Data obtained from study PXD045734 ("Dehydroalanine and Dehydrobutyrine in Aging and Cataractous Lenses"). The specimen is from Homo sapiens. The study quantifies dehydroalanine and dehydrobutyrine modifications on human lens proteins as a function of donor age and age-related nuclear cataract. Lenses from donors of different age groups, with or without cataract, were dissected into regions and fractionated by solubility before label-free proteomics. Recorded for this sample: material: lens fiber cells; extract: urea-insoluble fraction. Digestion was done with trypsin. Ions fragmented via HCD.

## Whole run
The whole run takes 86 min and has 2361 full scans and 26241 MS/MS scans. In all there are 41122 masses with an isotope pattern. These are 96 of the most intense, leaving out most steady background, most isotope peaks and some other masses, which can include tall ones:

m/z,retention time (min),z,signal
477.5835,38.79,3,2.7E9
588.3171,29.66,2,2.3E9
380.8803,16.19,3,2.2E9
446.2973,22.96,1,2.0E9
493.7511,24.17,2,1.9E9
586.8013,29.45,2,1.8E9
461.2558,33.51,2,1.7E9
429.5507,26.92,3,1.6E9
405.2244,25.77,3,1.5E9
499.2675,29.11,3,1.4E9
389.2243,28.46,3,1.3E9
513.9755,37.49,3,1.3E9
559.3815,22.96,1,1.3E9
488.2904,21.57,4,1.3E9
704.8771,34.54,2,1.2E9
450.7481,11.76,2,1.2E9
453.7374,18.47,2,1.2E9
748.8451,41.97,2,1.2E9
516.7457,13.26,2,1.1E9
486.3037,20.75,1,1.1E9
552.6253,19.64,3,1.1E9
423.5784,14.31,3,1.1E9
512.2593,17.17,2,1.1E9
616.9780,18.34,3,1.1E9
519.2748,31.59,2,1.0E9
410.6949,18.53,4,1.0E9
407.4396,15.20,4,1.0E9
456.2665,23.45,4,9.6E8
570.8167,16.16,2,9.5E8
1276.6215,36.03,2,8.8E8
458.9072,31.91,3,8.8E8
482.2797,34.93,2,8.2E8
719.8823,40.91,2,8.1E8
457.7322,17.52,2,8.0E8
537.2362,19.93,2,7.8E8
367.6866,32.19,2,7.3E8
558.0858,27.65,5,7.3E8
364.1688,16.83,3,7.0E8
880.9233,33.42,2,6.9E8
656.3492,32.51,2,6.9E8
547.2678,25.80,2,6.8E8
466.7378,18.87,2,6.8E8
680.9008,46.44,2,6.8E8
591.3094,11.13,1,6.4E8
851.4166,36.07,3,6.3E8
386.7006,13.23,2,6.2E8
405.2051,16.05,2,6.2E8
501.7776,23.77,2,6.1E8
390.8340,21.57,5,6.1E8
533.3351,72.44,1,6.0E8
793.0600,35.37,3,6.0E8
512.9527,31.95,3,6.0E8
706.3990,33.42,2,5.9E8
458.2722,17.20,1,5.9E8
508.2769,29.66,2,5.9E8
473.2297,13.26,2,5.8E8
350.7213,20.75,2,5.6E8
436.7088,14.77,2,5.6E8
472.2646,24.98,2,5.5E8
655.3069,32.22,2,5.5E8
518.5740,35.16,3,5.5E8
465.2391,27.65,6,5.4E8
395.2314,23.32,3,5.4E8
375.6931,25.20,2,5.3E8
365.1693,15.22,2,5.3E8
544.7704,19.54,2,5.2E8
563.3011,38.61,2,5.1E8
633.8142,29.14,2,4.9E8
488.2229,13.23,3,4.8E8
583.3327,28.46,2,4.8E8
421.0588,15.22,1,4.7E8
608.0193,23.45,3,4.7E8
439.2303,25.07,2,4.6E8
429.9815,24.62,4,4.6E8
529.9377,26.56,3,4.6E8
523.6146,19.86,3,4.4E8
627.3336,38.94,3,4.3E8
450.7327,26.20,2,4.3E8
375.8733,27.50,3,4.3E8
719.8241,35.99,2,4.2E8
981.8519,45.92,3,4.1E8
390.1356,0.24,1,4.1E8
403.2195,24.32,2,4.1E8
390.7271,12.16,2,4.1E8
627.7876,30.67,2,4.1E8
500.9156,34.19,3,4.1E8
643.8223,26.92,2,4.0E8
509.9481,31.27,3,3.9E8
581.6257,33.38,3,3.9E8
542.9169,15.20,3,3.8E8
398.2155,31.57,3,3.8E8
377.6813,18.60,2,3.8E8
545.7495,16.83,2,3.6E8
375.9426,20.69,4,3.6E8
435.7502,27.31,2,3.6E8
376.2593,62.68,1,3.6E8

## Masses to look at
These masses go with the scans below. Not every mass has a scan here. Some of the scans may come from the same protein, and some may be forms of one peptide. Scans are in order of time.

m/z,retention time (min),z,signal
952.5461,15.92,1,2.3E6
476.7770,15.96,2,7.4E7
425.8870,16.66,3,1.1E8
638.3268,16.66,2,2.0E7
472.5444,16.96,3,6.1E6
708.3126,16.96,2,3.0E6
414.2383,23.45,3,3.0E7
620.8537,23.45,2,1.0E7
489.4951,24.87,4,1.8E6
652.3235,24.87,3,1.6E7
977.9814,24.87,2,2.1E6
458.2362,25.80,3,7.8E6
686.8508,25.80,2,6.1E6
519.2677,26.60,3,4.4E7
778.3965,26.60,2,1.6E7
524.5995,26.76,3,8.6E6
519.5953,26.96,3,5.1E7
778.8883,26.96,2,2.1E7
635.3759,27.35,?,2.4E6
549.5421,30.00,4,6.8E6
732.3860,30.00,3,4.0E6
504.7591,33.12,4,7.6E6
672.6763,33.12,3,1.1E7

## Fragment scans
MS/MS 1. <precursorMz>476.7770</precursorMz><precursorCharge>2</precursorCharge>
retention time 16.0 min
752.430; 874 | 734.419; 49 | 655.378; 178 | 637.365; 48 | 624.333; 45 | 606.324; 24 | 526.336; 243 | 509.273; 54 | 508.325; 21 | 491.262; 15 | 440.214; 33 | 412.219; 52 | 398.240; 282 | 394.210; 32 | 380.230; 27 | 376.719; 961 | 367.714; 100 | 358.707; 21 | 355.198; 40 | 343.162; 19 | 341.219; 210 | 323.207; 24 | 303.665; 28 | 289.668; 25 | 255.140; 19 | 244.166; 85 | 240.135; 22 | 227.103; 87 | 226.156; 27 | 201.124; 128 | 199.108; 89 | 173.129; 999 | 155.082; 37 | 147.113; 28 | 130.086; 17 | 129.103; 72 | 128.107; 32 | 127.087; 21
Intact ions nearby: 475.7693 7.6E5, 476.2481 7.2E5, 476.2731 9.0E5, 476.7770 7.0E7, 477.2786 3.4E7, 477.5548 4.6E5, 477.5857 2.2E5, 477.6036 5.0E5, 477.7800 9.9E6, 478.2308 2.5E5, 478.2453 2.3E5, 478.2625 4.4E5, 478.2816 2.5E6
Ions assigned: 173.13 -> a2; 376.72 -> y7++; 752.43 -> y7; 398.24 -> y4; 526.34 -> y5; 341.22 -> y3; 655.38 -> y6; 201.12 -> b2; 367.71 -> y7-H2O++; 199.11 -> internal-PE-CO; 227.10 -> internal-PE; 244.17 -> y2; 129.10 -> y1-H2O; 509.27 -> internal-PEKGP; 412.22 -> internal-PEKG; 734.42 -> y7-H2O; 637.37 -> y6-H2O; 355.20 -> b7++; 155.08 -> internal-GP; 147.11 -> y1; 226.16 -> y2-H2O; 380.23 -> y4-H2O; 323.21 -> y3-H2O; 606.32 -> internal-PEKGPP; 127.09 -> internal-GP-CO; 130.09 -> y1-NH3
Putative peptide: SLPEKGPPK (very strong, 99%)

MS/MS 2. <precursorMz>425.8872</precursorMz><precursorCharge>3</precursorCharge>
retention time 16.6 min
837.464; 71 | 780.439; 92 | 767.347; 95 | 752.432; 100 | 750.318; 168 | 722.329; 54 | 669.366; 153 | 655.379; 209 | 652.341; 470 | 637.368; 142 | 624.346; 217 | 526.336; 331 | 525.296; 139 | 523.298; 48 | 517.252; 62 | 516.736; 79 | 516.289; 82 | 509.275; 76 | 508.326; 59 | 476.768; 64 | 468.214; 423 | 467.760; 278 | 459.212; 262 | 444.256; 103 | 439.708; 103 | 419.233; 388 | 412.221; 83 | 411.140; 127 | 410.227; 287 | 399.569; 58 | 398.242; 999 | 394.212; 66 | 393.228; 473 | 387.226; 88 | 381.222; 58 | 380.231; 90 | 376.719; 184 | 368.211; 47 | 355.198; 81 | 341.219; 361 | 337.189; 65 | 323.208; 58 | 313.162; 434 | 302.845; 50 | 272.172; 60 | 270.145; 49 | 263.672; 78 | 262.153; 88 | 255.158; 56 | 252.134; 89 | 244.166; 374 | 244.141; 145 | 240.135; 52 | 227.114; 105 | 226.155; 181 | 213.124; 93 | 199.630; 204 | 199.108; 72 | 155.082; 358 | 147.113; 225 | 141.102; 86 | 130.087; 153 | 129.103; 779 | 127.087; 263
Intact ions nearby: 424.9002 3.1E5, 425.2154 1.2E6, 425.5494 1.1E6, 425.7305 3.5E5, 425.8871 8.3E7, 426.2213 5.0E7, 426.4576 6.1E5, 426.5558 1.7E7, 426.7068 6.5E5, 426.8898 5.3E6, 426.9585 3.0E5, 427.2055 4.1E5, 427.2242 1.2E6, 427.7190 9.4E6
Relative to scan 1, the neutral mass is about 323.10 Da heavier. Recurring here: that scan's y1, y2, y3, y4, y5, y6, y7 and y7++.
Ions assigned: 398.24 -> y4; 129.10 -> y1-H2O; 393.23 -> precursor-H3PO4+++; 652.34 -> b6-H3PO4; 313.16 -> b3-H3PO4; 419.23 -> b8-H3PO4++; 244.17 -> y2; 341.22 -> y3; 155.08 -> internal-GP; 526.34 -> y5; 467.76 -> b9-H3PO4++; 127.09 -> internal-GP-CO; 459.21 -> b8-H2O++; 147.11 -> y1; 655.38 -> y6; 376.72 -> y7++; 226.16 -> y2-H2O; 750.32 -> b6; 130.09 -> y1-NH3; 244.14 -> b2; 637.37 -> y6-H2O; 411.14 -> b3; 227.11 -> b2-NH3; 439.71 -> b7++; 752.43 -> y7; 780.44 -> b7-H3PO4; 380.23 -> y4-H2O; 252.13 -> internal-GPP; 262.15 -> b5-H3PO4++; 412.22 -> internal-PEKG; 516.29 -> b10-H3PO4++; 355.20 -> internal-PEK; 263.67 -> y5++; 509.28 -> internal-PEKGP; 837.46 -> b8-H3PO4; 337.19 -> internal-PEK-H2O; 323.21 -> y3-H2O; 255.16 -> y5-NH3++; 722.33 -> a6; 523.30 -> b5-H3PO4
Putative peptide: SRS[+79.9663]LPEKGPPK (very strong, 99%)

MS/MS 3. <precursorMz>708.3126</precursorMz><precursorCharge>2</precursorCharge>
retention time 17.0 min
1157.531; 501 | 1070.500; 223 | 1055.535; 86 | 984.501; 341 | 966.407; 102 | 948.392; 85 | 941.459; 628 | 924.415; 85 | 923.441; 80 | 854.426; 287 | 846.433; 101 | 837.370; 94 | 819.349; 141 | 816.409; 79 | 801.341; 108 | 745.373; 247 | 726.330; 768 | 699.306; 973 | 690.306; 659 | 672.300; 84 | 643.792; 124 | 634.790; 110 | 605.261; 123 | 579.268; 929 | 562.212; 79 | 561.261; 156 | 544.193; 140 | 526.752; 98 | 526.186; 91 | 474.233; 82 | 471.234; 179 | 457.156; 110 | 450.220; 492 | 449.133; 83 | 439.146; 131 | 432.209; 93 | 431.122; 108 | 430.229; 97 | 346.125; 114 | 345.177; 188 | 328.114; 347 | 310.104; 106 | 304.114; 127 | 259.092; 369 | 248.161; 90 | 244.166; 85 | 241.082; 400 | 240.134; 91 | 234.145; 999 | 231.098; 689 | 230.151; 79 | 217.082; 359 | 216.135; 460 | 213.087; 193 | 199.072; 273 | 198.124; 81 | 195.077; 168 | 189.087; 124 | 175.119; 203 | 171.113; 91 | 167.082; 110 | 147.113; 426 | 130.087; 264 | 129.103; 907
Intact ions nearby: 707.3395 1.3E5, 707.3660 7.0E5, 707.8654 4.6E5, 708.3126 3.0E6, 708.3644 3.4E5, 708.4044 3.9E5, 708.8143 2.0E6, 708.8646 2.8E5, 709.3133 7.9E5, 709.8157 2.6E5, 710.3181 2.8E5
Ions assigned: 234.15 -> y2; 699.31 -> precursor-H2O++; 579.27 -> y5; 129.10 -> y1-H2O; 726.33 -> y6; 231.10 -> a2; 941.46 -> y8; 1157.53 -> y10; 450.22 -> y4; 216.14 -> y2-H2O; 147.11 -> y1; 241.08 -> b2-H2O; 259.09 -> b2; 217.08 -> internal-ES; 328.11 -> b3-H2O; 854.43 -> y7; 199.07 -> internal-ES-H2O; 130.09 -> y1-NH3; 1070.50 -> y9; 345.18 -> y3-H2O; 471.23 -> y8++; 819.35 -> b7-H2O; 544.19 -> b5-H2O; 304.11 -> internal-SES; 189.09 -> internal-ES-CO; 643.79 -> y11++; 346.13 -> b3; 457.16 -> b4-H2O; 634.79 -> y11-H2O++; 966.41 -> b8; 526.75 -> y9-H2O++; 837.37 -> b7; 432.21 -> y4-H2O; 948.39 -> b8-H2O; 923.44 -> y8-H2O
Putative peptide: EESESKFESESK (very strong, 99%)

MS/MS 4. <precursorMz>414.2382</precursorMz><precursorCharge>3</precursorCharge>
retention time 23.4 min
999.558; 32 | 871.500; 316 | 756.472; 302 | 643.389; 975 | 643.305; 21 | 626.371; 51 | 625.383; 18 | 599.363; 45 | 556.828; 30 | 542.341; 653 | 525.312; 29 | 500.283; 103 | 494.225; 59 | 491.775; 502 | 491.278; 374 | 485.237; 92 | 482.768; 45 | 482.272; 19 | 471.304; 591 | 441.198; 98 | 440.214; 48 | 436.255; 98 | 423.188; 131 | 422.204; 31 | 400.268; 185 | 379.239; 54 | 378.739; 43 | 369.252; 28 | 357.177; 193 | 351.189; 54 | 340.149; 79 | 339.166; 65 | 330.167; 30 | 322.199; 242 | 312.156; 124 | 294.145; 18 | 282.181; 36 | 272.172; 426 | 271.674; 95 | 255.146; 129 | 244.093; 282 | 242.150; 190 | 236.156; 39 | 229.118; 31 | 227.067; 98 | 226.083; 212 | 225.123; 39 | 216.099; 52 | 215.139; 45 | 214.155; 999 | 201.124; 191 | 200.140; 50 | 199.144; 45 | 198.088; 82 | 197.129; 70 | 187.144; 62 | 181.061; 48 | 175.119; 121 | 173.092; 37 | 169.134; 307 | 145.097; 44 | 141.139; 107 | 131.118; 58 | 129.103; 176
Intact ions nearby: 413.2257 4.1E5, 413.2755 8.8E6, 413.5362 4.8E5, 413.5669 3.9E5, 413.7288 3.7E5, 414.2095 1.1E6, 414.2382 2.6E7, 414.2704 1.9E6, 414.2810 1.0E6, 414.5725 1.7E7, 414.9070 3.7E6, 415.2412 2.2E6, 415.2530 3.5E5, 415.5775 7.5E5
Ions assigned: 214.16 -> a2; 643.39 -> y6; 542.34 -> y5; 471.30 -> y4; 491.78 -> y9-NH3++; 272.17 -> y2; 491.28 -> y9-H2O++; 871.50 -> y8; 756.47 -> y7; 244.09 -> internal-QD; 322.20 -> y6++; 357.18 -> internal-LQD; 201.12 -> internal-DI-CO; 242.15 -> b2; 400.27 -> y3; 255.15 -> y2-NH3; 312.16 -> internal-DIT-H2O; 175.12 -> y1; 500.28 -> y9++; 436.26 -> y8++; 271.67 -> y5++; 485.24 -> b4; 197.13 -> internal-IT-H2O; 187.14 -> internal-IT-CO; 216.10 -> internal-QD-CO; 200.14 -> internal-AK; 215.14 -> internal-IT; 145.10 -> internal-TA-CO; 378.74 -> y7++; 236.16 -> y4++; 173.09 -> internal-TA; 999.56 -> y9; 229.12 -> internal-DI; 330.17 -> internal-DIT; 556.83 -> y10++; 525.31 -> y5-NH3; 625.38 -> y6-H2O
Putative peptide: [+57.0215]-ALQDITAAKPR (strong, 85%); alternatively anything else (very weak, 15%)

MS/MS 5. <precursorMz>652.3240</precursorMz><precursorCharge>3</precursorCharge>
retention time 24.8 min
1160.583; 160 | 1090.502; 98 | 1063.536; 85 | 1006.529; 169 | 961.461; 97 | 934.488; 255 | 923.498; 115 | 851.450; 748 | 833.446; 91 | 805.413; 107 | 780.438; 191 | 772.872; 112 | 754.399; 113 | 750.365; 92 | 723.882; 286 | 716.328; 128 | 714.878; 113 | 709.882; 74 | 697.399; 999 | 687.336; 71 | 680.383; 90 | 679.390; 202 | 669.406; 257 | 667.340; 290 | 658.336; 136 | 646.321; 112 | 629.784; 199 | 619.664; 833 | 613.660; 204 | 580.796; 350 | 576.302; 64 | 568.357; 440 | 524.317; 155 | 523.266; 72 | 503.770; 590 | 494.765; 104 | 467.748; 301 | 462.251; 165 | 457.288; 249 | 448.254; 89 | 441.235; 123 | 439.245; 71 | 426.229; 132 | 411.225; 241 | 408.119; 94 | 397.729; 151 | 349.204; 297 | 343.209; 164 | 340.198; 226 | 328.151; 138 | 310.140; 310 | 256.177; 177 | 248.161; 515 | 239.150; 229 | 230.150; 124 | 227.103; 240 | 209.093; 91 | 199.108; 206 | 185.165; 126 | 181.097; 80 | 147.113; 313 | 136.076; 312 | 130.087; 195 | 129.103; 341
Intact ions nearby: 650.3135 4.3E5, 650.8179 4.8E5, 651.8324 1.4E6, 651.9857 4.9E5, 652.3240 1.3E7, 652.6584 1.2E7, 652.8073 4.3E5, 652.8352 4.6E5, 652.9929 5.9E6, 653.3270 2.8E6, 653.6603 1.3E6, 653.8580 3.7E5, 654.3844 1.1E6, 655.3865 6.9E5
Ions assigned: 697.40 -> b6; 619.66 -> precursor-H3PO4+++; 851.45 -> y7; 503.77 -> b9-H3PO4++; 248.16 -> y2; 568.36 -> b5; 580.80 -> y10-H3PO4++; 129.10 -> y1-H2O; 147.11 -> y1; 136.08 -> imm Y; 310.14 -> internal-PTE-H2O; 467.75 -> y8-H3PO4++; 349.20 -> b6++; 667.34 -> b12-H3PO4++; 723.88 -> b13-H3PO4++; 669.41 -> a6; 934.49 -> y8-H3PO4; 411.23 -> y3; 227.10 -> internal-EP; 239.15 -> b2-NH3; 340.20 -> b6-H2O++; 199.11 -> internal-PT; 679.39 -> b6-H2O; 629.78 -> y10++; 130.09 -> y1-NH3; 256.18 -> b2; 1006.53 -> b9-H3PO4; 462.25 -> b8++; 343.21 -> b3; 1160.58 -> y10-H3PO4; 397.73 -> b7++; 328.15 -> internal-PTE; 426.23 -> y7++; 716.33 -> b12++; 230.15 -> y2-H2O; 441.24 -> internal-PTEL; 923.50 -> b8; 754.40 -> y6; 646.32 -> precursor-H2O+++; 772.87 -> b13++; 805.41 -> b14-H3PO4++; 408.12 -> internal-PET[+79.9663]; 209.09 -> internal-EP-H2O; 833.45 -> y7-H2O; 1063.54 -> y9-H3PO4; 181.10 -> internal-PT-H2O
Putative peptide: VRSPKEPET[+79.9663]PTELYTK (very strong, 99%)

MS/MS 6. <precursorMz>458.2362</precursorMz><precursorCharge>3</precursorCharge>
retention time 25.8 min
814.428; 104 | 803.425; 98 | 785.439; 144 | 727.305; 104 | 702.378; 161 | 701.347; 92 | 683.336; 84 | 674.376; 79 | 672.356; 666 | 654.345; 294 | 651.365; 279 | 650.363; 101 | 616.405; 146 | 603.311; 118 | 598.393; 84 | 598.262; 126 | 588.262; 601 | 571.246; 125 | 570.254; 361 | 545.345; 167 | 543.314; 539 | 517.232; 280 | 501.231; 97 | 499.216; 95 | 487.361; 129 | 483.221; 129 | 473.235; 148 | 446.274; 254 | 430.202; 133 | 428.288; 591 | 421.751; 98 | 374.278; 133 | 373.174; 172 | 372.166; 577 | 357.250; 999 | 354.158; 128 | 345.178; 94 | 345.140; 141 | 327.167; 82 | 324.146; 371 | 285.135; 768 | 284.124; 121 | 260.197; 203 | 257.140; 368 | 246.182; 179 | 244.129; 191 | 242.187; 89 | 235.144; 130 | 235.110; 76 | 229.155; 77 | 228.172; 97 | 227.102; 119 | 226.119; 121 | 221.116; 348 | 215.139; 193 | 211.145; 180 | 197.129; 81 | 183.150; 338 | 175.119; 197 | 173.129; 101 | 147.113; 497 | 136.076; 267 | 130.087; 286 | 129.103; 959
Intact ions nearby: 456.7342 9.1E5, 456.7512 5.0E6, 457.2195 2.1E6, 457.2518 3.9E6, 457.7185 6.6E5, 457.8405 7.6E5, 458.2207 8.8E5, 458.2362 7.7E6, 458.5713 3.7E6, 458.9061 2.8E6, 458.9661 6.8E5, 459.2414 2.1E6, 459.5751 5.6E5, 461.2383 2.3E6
Ions assigned: 357.25 -> y3; 129.10 -> y1-H2O; 672.36 -> y6; 588.26 -> b6; 428.29 -> y4; 543.31 -> y5; 147.11 -> y1; 570.25 -> b6-H2O; 183.15 -> internal-PL-CO; 654.35 -> y6-H2O; 130.09 -> y1-NH3; 517.23 -> b5; 260.20 -> y2; 244.13 -> b2; 211.15 -> internal-PL; 785.44 -> y7; 345.14 -> internal-TN[+0.9840]GA; 226.12 -> b2-H2O; 284.12 -> internal-DAP; 227.10 -> b2-NH3; 499.22 -> b5-H2O; 345.18 -> b3; 701.35 -> b7; 242.19 -> y2-H2O; 683.34 -> b7-H2O; 327.17 -> b3-H2O
Putative peptide: DKTN[+0.9840]GALEDAPLK (strong, 95%)

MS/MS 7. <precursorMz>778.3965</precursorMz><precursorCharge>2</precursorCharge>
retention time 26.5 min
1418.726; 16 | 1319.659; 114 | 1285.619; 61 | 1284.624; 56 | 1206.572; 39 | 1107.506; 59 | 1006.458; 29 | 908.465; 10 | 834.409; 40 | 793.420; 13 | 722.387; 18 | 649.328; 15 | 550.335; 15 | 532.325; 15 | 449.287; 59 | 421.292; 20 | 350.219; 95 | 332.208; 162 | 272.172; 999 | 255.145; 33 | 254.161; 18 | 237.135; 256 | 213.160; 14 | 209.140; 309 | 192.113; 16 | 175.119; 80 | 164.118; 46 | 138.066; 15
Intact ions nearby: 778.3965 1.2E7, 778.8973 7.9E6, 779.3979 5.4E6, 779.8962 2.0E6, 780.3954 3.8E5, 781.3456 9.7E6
Ions assigned: 272.17 -> y2; 209.14 -> a2; 237.14 -> b2; 332.21 -> b3-H2O; 1319.66 -> y12; 350.22 -> b3; 175.12 -> y1; 1285.62 -> b12 13C; 449.29 -> b4; 1107.51 -> y10; 1284.62 -> b12; 834.41 -> y7; 1206.57 -> y11; 255.15 -> y2-NH3; 1006.46 -> y9; 421.29 -> a4; 254.16 -> y2-H2O; 722.39 -> b7; 1418.73 -> y13; 532.33 -> b5-H2O; 550.34 -> b5; 649.33 -> y5; 213.16 -> internal-VL; 793.42 -> b8
Putative peptide: HVLVTGDANYVDPR (very strong, 99%)

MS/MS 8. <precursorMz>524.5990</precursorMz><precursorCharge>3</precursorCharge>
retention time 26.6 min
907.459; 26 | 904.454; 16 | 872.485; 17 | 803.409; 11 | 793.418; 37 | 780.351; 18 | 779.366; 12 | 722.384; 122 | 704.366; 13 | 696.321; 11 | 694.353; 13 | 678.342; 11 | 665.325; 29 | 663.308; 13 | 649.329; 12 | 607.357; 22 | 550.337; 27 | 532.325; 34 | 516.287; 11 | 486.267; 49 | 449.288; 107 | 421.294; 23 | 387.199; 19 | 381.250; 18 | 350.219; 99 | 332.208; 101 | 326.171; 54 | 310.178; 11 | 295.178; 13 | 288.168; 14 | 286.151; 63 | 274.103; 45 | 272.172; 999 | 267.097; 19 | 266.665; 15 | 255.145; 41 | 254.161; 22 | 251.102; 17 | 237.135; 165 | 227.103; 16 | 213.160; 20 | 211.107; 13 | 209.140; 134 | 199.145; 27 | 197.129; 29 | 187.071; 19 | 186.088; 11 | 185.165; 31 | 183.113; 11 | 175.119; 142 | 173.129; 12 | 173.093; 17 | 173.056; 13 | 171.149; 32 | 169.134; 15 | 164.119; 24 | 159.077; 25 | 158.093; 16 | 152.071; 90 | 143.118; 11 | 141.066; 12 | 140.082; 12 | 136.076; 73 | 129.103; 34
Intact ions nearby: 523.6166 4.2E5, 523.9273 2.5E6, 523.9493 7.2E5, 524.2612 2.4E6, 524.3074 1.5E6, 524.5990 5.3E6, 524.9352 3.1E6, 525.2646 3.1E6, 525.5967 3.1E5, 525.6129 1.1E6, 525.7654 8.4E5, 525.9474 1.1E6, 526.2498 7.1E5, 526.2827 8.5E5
Ions assigned: none made
Putative peptide: unidentified

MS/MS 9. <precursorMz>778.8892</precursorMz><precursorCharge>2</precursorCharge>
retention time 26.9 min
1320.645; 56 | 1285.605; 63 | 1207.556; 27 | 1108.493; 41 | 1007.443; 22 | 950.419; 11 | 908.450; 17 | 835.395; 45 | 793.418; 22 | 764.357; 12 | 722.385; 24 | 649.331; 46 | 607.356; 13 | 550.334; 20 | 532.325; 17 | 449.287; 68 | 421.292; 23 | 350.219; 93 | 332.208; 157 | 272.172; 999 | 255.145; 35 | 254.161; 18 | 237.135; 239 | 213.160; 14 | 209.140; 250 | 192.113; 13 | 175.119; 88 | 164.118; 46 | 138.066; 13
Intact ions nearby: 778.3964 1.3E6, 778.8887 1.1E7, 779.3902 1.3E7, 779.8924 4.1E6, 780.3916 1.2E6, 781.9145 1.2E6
Relative to scan 7, this peptide measures about 0.99 Da heavier. Recurring here: scan 7's b3, b4, b5, b7, b8, y1, y2 and y5. Moved by the same mass: that scan's b12 to 1285.61, y7 to 835.40, y9 to 1007.44, y10 to 1108.49, y11 to 1207.56.
Ions assigned: 272.17 -> y2; 209.14 -> a2; 237.14 -> b2; 332.21 -> b3-H2O; 350.22 -> b3; 175.12 -> y1; 449.29 -> b4; 1285.61 -> b12; 1320.65 -> y12; 649.33 -> y5; 835.40 -> y7; 1108.49 -> y10; 255.15 -> y2-NH3; 1207.56 -> y11; 722.39 -> b7; 421.29 -> a4; 793.42 -> b8; 1007.44 -> y9; 550.33 -> b5; 254.16 -> y2-H2O; 532.33 -> b5-H2O; 908.45 -> b9; 213.16 -> internal-VL; 607.36 -> b6; 764.36 -> y6; 950.42 -> y8
Putative peptide: HVLVTGDAN[+0.9840]YVDPR (very strong, 99%)

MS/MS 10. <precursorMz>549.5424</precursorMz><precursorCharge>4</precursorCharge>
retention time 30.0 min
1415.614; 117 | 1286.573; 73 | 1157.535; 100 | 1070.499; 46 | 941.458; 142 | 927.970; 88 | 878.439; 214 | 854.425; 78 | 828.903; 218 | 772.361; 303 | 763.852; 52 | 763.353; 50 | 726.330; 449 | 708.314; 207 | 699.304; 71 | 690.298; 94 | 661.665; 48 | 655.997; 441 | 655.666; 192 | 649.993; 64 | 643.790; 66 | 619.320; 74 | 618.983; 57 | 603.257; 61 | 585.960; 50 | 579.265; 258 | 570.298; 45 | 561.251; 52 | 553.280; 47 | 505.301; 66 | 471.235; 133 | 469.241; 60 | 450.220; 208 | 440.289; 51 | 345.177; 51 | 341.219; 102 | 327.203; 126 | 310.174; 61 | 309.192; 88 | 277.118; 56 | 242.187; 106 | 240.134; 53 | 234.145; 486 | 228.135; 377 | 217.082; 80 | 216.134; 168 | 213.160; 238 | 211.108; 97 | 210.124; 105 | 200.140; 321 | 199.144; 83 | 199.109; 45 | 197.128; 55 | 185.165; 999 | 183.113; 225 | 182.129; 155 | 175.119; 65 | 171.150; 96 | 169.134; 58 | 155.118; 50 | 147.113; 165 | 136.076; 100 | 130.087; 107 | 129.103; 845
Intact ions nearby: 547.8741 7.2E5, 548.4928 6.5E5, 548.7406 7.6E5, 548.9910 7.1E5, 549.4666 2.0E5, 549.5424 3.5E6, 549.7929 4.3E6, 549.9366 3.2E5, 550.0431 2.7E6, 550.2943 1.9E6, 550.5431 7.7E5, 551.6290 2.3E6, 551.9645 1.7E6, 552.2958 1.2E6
Relative to scan 3, the neutral mass is about 779.53 Da heavier. The peaks in common include that scan's y5, y6, y7, y8, y8++, y9, y10 and y11++.
Ions assigned: 185.17 -> a2; 129.10 -> y1-H2O; 234.15 -> y2; 726.33 -> y6; 228.14 -> internal-VQ; 200.14 -> internal-VQ-CO; 772.36 -> y13++; 579.27 -> y5; 213.16 -> b2; 828.90 -> y14++; 878.44 -> y15++; 450.22 -> y4; 708.31 -> y12++; 216.13 -> y2-H2O; 147.11 -> y1; 941.46 -> y8; 471.24 -> y8++; 327.20 -> internal-VQV; 1415.61 -> y12; 130.09 -> y1-NH3; 242.19 -> internal-LK; 341.22 -> b3; 1157.54 -> y10; 171.15 -> internal-VV-CO; 927.97 -> y16++; 199.14 -> internal-VV; 217.08 -> internal-ES; 854.43 -> y7; 619.32 -> y16+++ 13C; 1286.57 -> y11; 699.30 -> y12-H2O++; 643.79 -> y11++; 618.98 -> y16+++; 277.12 -> internal-FE; 561.25 -> y5-H2O; 763.85 -> y13-NH3++; 440.29 -> b4; 345.18 -> y3-H2O; 585.96 -> y15+++; 763.35 -> y13-H2O++; 661.67 -> y17+++; 1070.50 -> y9
Putative peptide: LVQVVLKEESESKFESESK (very strong, 99%)

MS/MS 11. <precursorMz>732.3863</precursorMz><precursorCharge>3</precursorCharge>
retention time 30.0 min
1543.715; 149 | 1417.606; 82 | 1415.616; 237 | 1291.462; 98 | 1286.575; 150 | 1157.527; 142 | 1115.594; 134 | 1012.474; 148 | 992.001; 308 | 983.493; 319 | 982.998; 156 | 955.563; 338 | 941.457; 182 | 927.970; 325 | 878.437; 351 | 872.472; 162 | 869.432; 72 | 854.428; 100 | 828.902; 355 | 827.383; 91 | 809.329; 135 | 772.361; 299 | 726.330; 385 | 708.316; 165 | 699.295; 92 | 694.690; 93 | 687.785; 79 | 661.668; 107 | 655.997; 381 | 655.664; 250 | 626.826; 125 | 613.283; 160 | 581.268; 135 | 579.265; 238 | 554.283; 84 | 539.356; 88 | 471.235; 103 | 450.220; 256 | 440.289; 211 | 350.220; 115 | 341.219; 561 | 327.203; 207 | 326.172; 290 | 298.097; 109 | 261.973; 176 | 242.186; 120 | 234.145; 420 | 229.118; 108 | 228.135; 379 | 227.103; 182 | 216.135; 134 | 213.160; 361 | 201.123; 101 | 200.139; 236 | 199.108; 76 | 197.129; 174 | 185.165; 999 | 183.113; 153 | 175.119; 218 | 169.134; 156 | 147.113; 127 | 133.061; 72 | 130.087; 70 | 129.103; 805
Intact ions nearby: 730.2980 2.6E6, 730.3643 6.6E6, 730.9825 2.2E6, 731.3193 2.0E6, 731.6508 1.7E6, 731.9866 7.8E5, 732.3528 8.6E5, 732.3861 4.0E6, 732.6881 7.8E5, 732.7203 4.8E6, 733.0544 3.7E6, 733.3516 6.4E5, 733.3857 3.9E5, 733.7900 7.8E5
Same neutral mass as scan 10, in a different charge state and at about the same time. The peaks in common include scan 10's y11, y12, y12++, y13++, y14++, y15++, y16++ and y17+++.
Ions assigned: 185.17 -> a2; 129.10 -> y1-H2O; 341.22 -> b3; 234.15 -> y2; 726.33 -> y6; 228.14 -> internal-VQ; 213.16 -> b2; 828.90 -> y14++; 878.44 -> y15++; 927.97 -> y16++; 983.49 -> y17-NH3++; 992.00 -> y17++; 772.36 -> y13++; 450.22 -> y4; 579.27 -> y5; 1415.62 -> y12; 200.14 -> internal-VQ-CO; 440.29 -> b4; 327.20 -> internal-VQV; 941.46 -> y8; 708.32 -> y12++; 983.00 -> y17-H2O++; 1286.58 -> y11; 1543.72 -> y13; 1157.53 -> y10; 216.14 -> y2-H2O; 147.11 -> y1; 242.19 -> internal-LK; 661.67 -> y17+++; 471.24 -> y8++; 854.43 -> y7; 694.69 -> y18+++; 539.36 -> b5; 869.43 -> y15-H2O++; 130.09 -> y1-NH3
Putative peptide: LVQVVLKEESESKFESESK (very strong, 99%)

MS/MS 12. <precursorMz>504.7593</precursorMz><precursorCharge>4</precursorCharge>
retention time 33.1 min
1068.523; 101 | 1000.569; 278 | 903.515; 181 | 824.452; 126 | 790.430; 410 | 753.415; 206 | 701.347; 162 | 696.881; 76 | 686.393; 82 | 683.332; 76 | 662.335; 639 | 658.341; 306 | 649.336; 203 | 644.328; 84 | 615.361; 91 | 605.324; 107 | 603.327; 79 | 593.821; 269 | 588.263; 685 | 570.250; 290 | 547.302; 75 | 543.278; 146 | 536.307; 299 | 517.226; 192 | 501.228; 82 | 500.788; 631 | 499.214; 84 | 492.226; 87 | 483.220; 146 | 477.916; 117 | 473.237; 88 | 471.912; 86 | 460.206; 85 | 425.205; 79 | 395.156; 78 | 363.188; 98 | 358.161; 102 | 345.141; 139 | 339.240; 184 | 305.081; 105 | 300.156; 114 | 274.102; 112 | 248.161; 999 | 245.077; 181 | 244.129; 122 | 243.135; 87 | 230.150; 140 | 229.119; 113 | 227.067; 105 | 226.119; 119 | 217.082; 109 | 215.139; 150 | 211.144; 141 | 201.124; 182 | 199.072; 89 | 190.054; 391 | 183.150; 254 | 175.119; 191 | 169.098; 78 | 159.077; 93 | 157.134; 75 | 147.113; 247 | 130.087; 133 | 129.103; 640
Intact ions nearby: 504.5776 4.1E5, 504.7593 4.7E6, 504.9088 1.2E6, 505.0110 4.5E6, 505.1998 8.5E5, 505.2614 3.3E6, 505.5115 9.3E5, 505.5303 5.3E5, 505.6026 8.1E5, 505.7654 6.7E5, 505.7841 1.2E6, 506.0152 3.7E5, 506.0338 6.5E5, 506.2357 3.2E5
Relative to scan 6, this peptide measures about 643.32 Da heavier. The peaks in common include scan 6's b2, b5, b6, b7 and y1. Moved by the same mass: scan 6's y2 to 903.52 (y8 here), y3 to 1000.57 (y9 here).
Ions assigned: 248.16 -> y2; 588.26 -> b6; 129.10 -> y1-H2O; 662.34 -> y6; 500.79 -> y9++; 790.43 -> y7; 658.34 -> y12++; 536.31 -> y10++; 570.25 -> b6-H2O; 1000.57 -> y9; 593.82 -> y11++; 183.15 -> internal-PL-CO; 147.11 -> y1; 649.34 -> y12-H2O++; 517.23 -> b5; 339.24 -> internal-PLK; 245.08 -> internal-ED; 903.52 -> y8; 701.35 -> b7; 215.14 -> internal-LE-CO; 211.14 -> internal-PL; 230.15 -> y2-H2O; 345.14 -> internal-TN[+0.9840]GA; 130.09 -> y1-NH3; 244.13 -> b2; 226.12 -> b2-H2O; 300.16 -> internal-GLE; 274.10 -> internal-TN[+0.9840]G; 217.08 -> internal-TN[+0.9840]; 227.07 -> internal-ED-H2O; 358.16 -> internal-LED; 363.19 -> y3; 199.07 -> internal-TN[+0.9840]-H2O; 243.14 -> internal-LE; 492.23 -> y4; 460.21 -> b4; 644.33 -> y6-H2O; 499.21 -> b5-H2O; 169.10 -> internal-AP; 683.33 -> b7-H2O
Putative peptide: DKTN[+0.9840]GALEDAPLKGLEDTK (very strong, 98%)

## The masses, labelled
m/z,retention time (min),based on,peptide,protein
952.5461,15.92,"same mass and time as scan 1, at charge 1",SLPEKGPPK,BFSP1
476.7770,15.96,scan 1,SLPEKGPPK,BFSP1
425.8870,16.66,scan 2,SRS[+79.9663]LPEKGPPK,BFSP1
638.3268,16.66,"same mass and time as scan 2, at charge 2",SRS[+79.9663]LPEKGPPK,BFSP1
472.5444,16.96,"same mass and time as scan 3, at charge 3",EESESKFESESK,BFSP1
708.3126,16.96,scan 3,EESESKFESESK,BFSP1
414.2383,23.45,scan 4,[+57.0215]-ALQDITAAKPR,BFSP1
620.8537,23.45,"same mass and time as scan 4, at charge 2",[+57.0215]-ALQDITAAKPR,BFSP1
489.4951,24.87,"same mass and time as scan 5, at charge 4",VRSPKEPET[+79.9663]PTELYTK,BFSP1
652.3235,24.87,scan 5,VRSPKEPET[+79.9663]PTELYTK,BFSP1
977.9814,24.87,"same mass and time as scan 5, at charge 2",VRSPKEPET[+79.9663]PTELYTK,BFSP1
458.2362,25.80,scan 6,DKTN[+0.9840]GALEDAPLK,BFSP1
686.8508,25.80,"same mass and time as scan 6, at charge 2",DKTN[+0.9840]GALEDAPLK,BFSP1
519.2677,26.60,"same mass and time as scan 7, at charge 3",HVLVTGDANYVDPR,BFSP1
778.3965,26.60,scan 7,HVLVTGDANYVDPR,BFSP1
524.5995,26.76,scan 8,not assigned,-
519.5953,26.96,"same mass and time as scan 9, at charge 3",HVLVTGDAN[+0.9840]YVDPR,BFSP1
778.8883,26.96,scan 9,HVLVTGDAN[+0.9840]YVDPR,BFSP1
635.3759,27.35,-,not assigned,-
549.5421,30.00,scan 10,LVQVVLKEESESKFESESK,BFSP1
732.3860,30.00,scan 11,LVQVVLKEESESKFESESK,BFSP1
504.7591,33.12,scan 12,DKTN[+0.9840]GALEDAPLKGLEDTK,BFSP1
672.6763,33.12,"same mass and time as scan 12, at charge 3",DKTN[+0.9840]GALEDAPLKGLEDTK,BFSP1

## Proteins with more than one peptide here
- Scans 1, 2, 3, 4, 5, 6, 7, 9, 10, 11 and 12: 9 peptides of Filensin (BFSP1, Q12934). These scans cover residues 352-362, 380-417, 452-467, 470-483 and 605-615 of its 665 residues.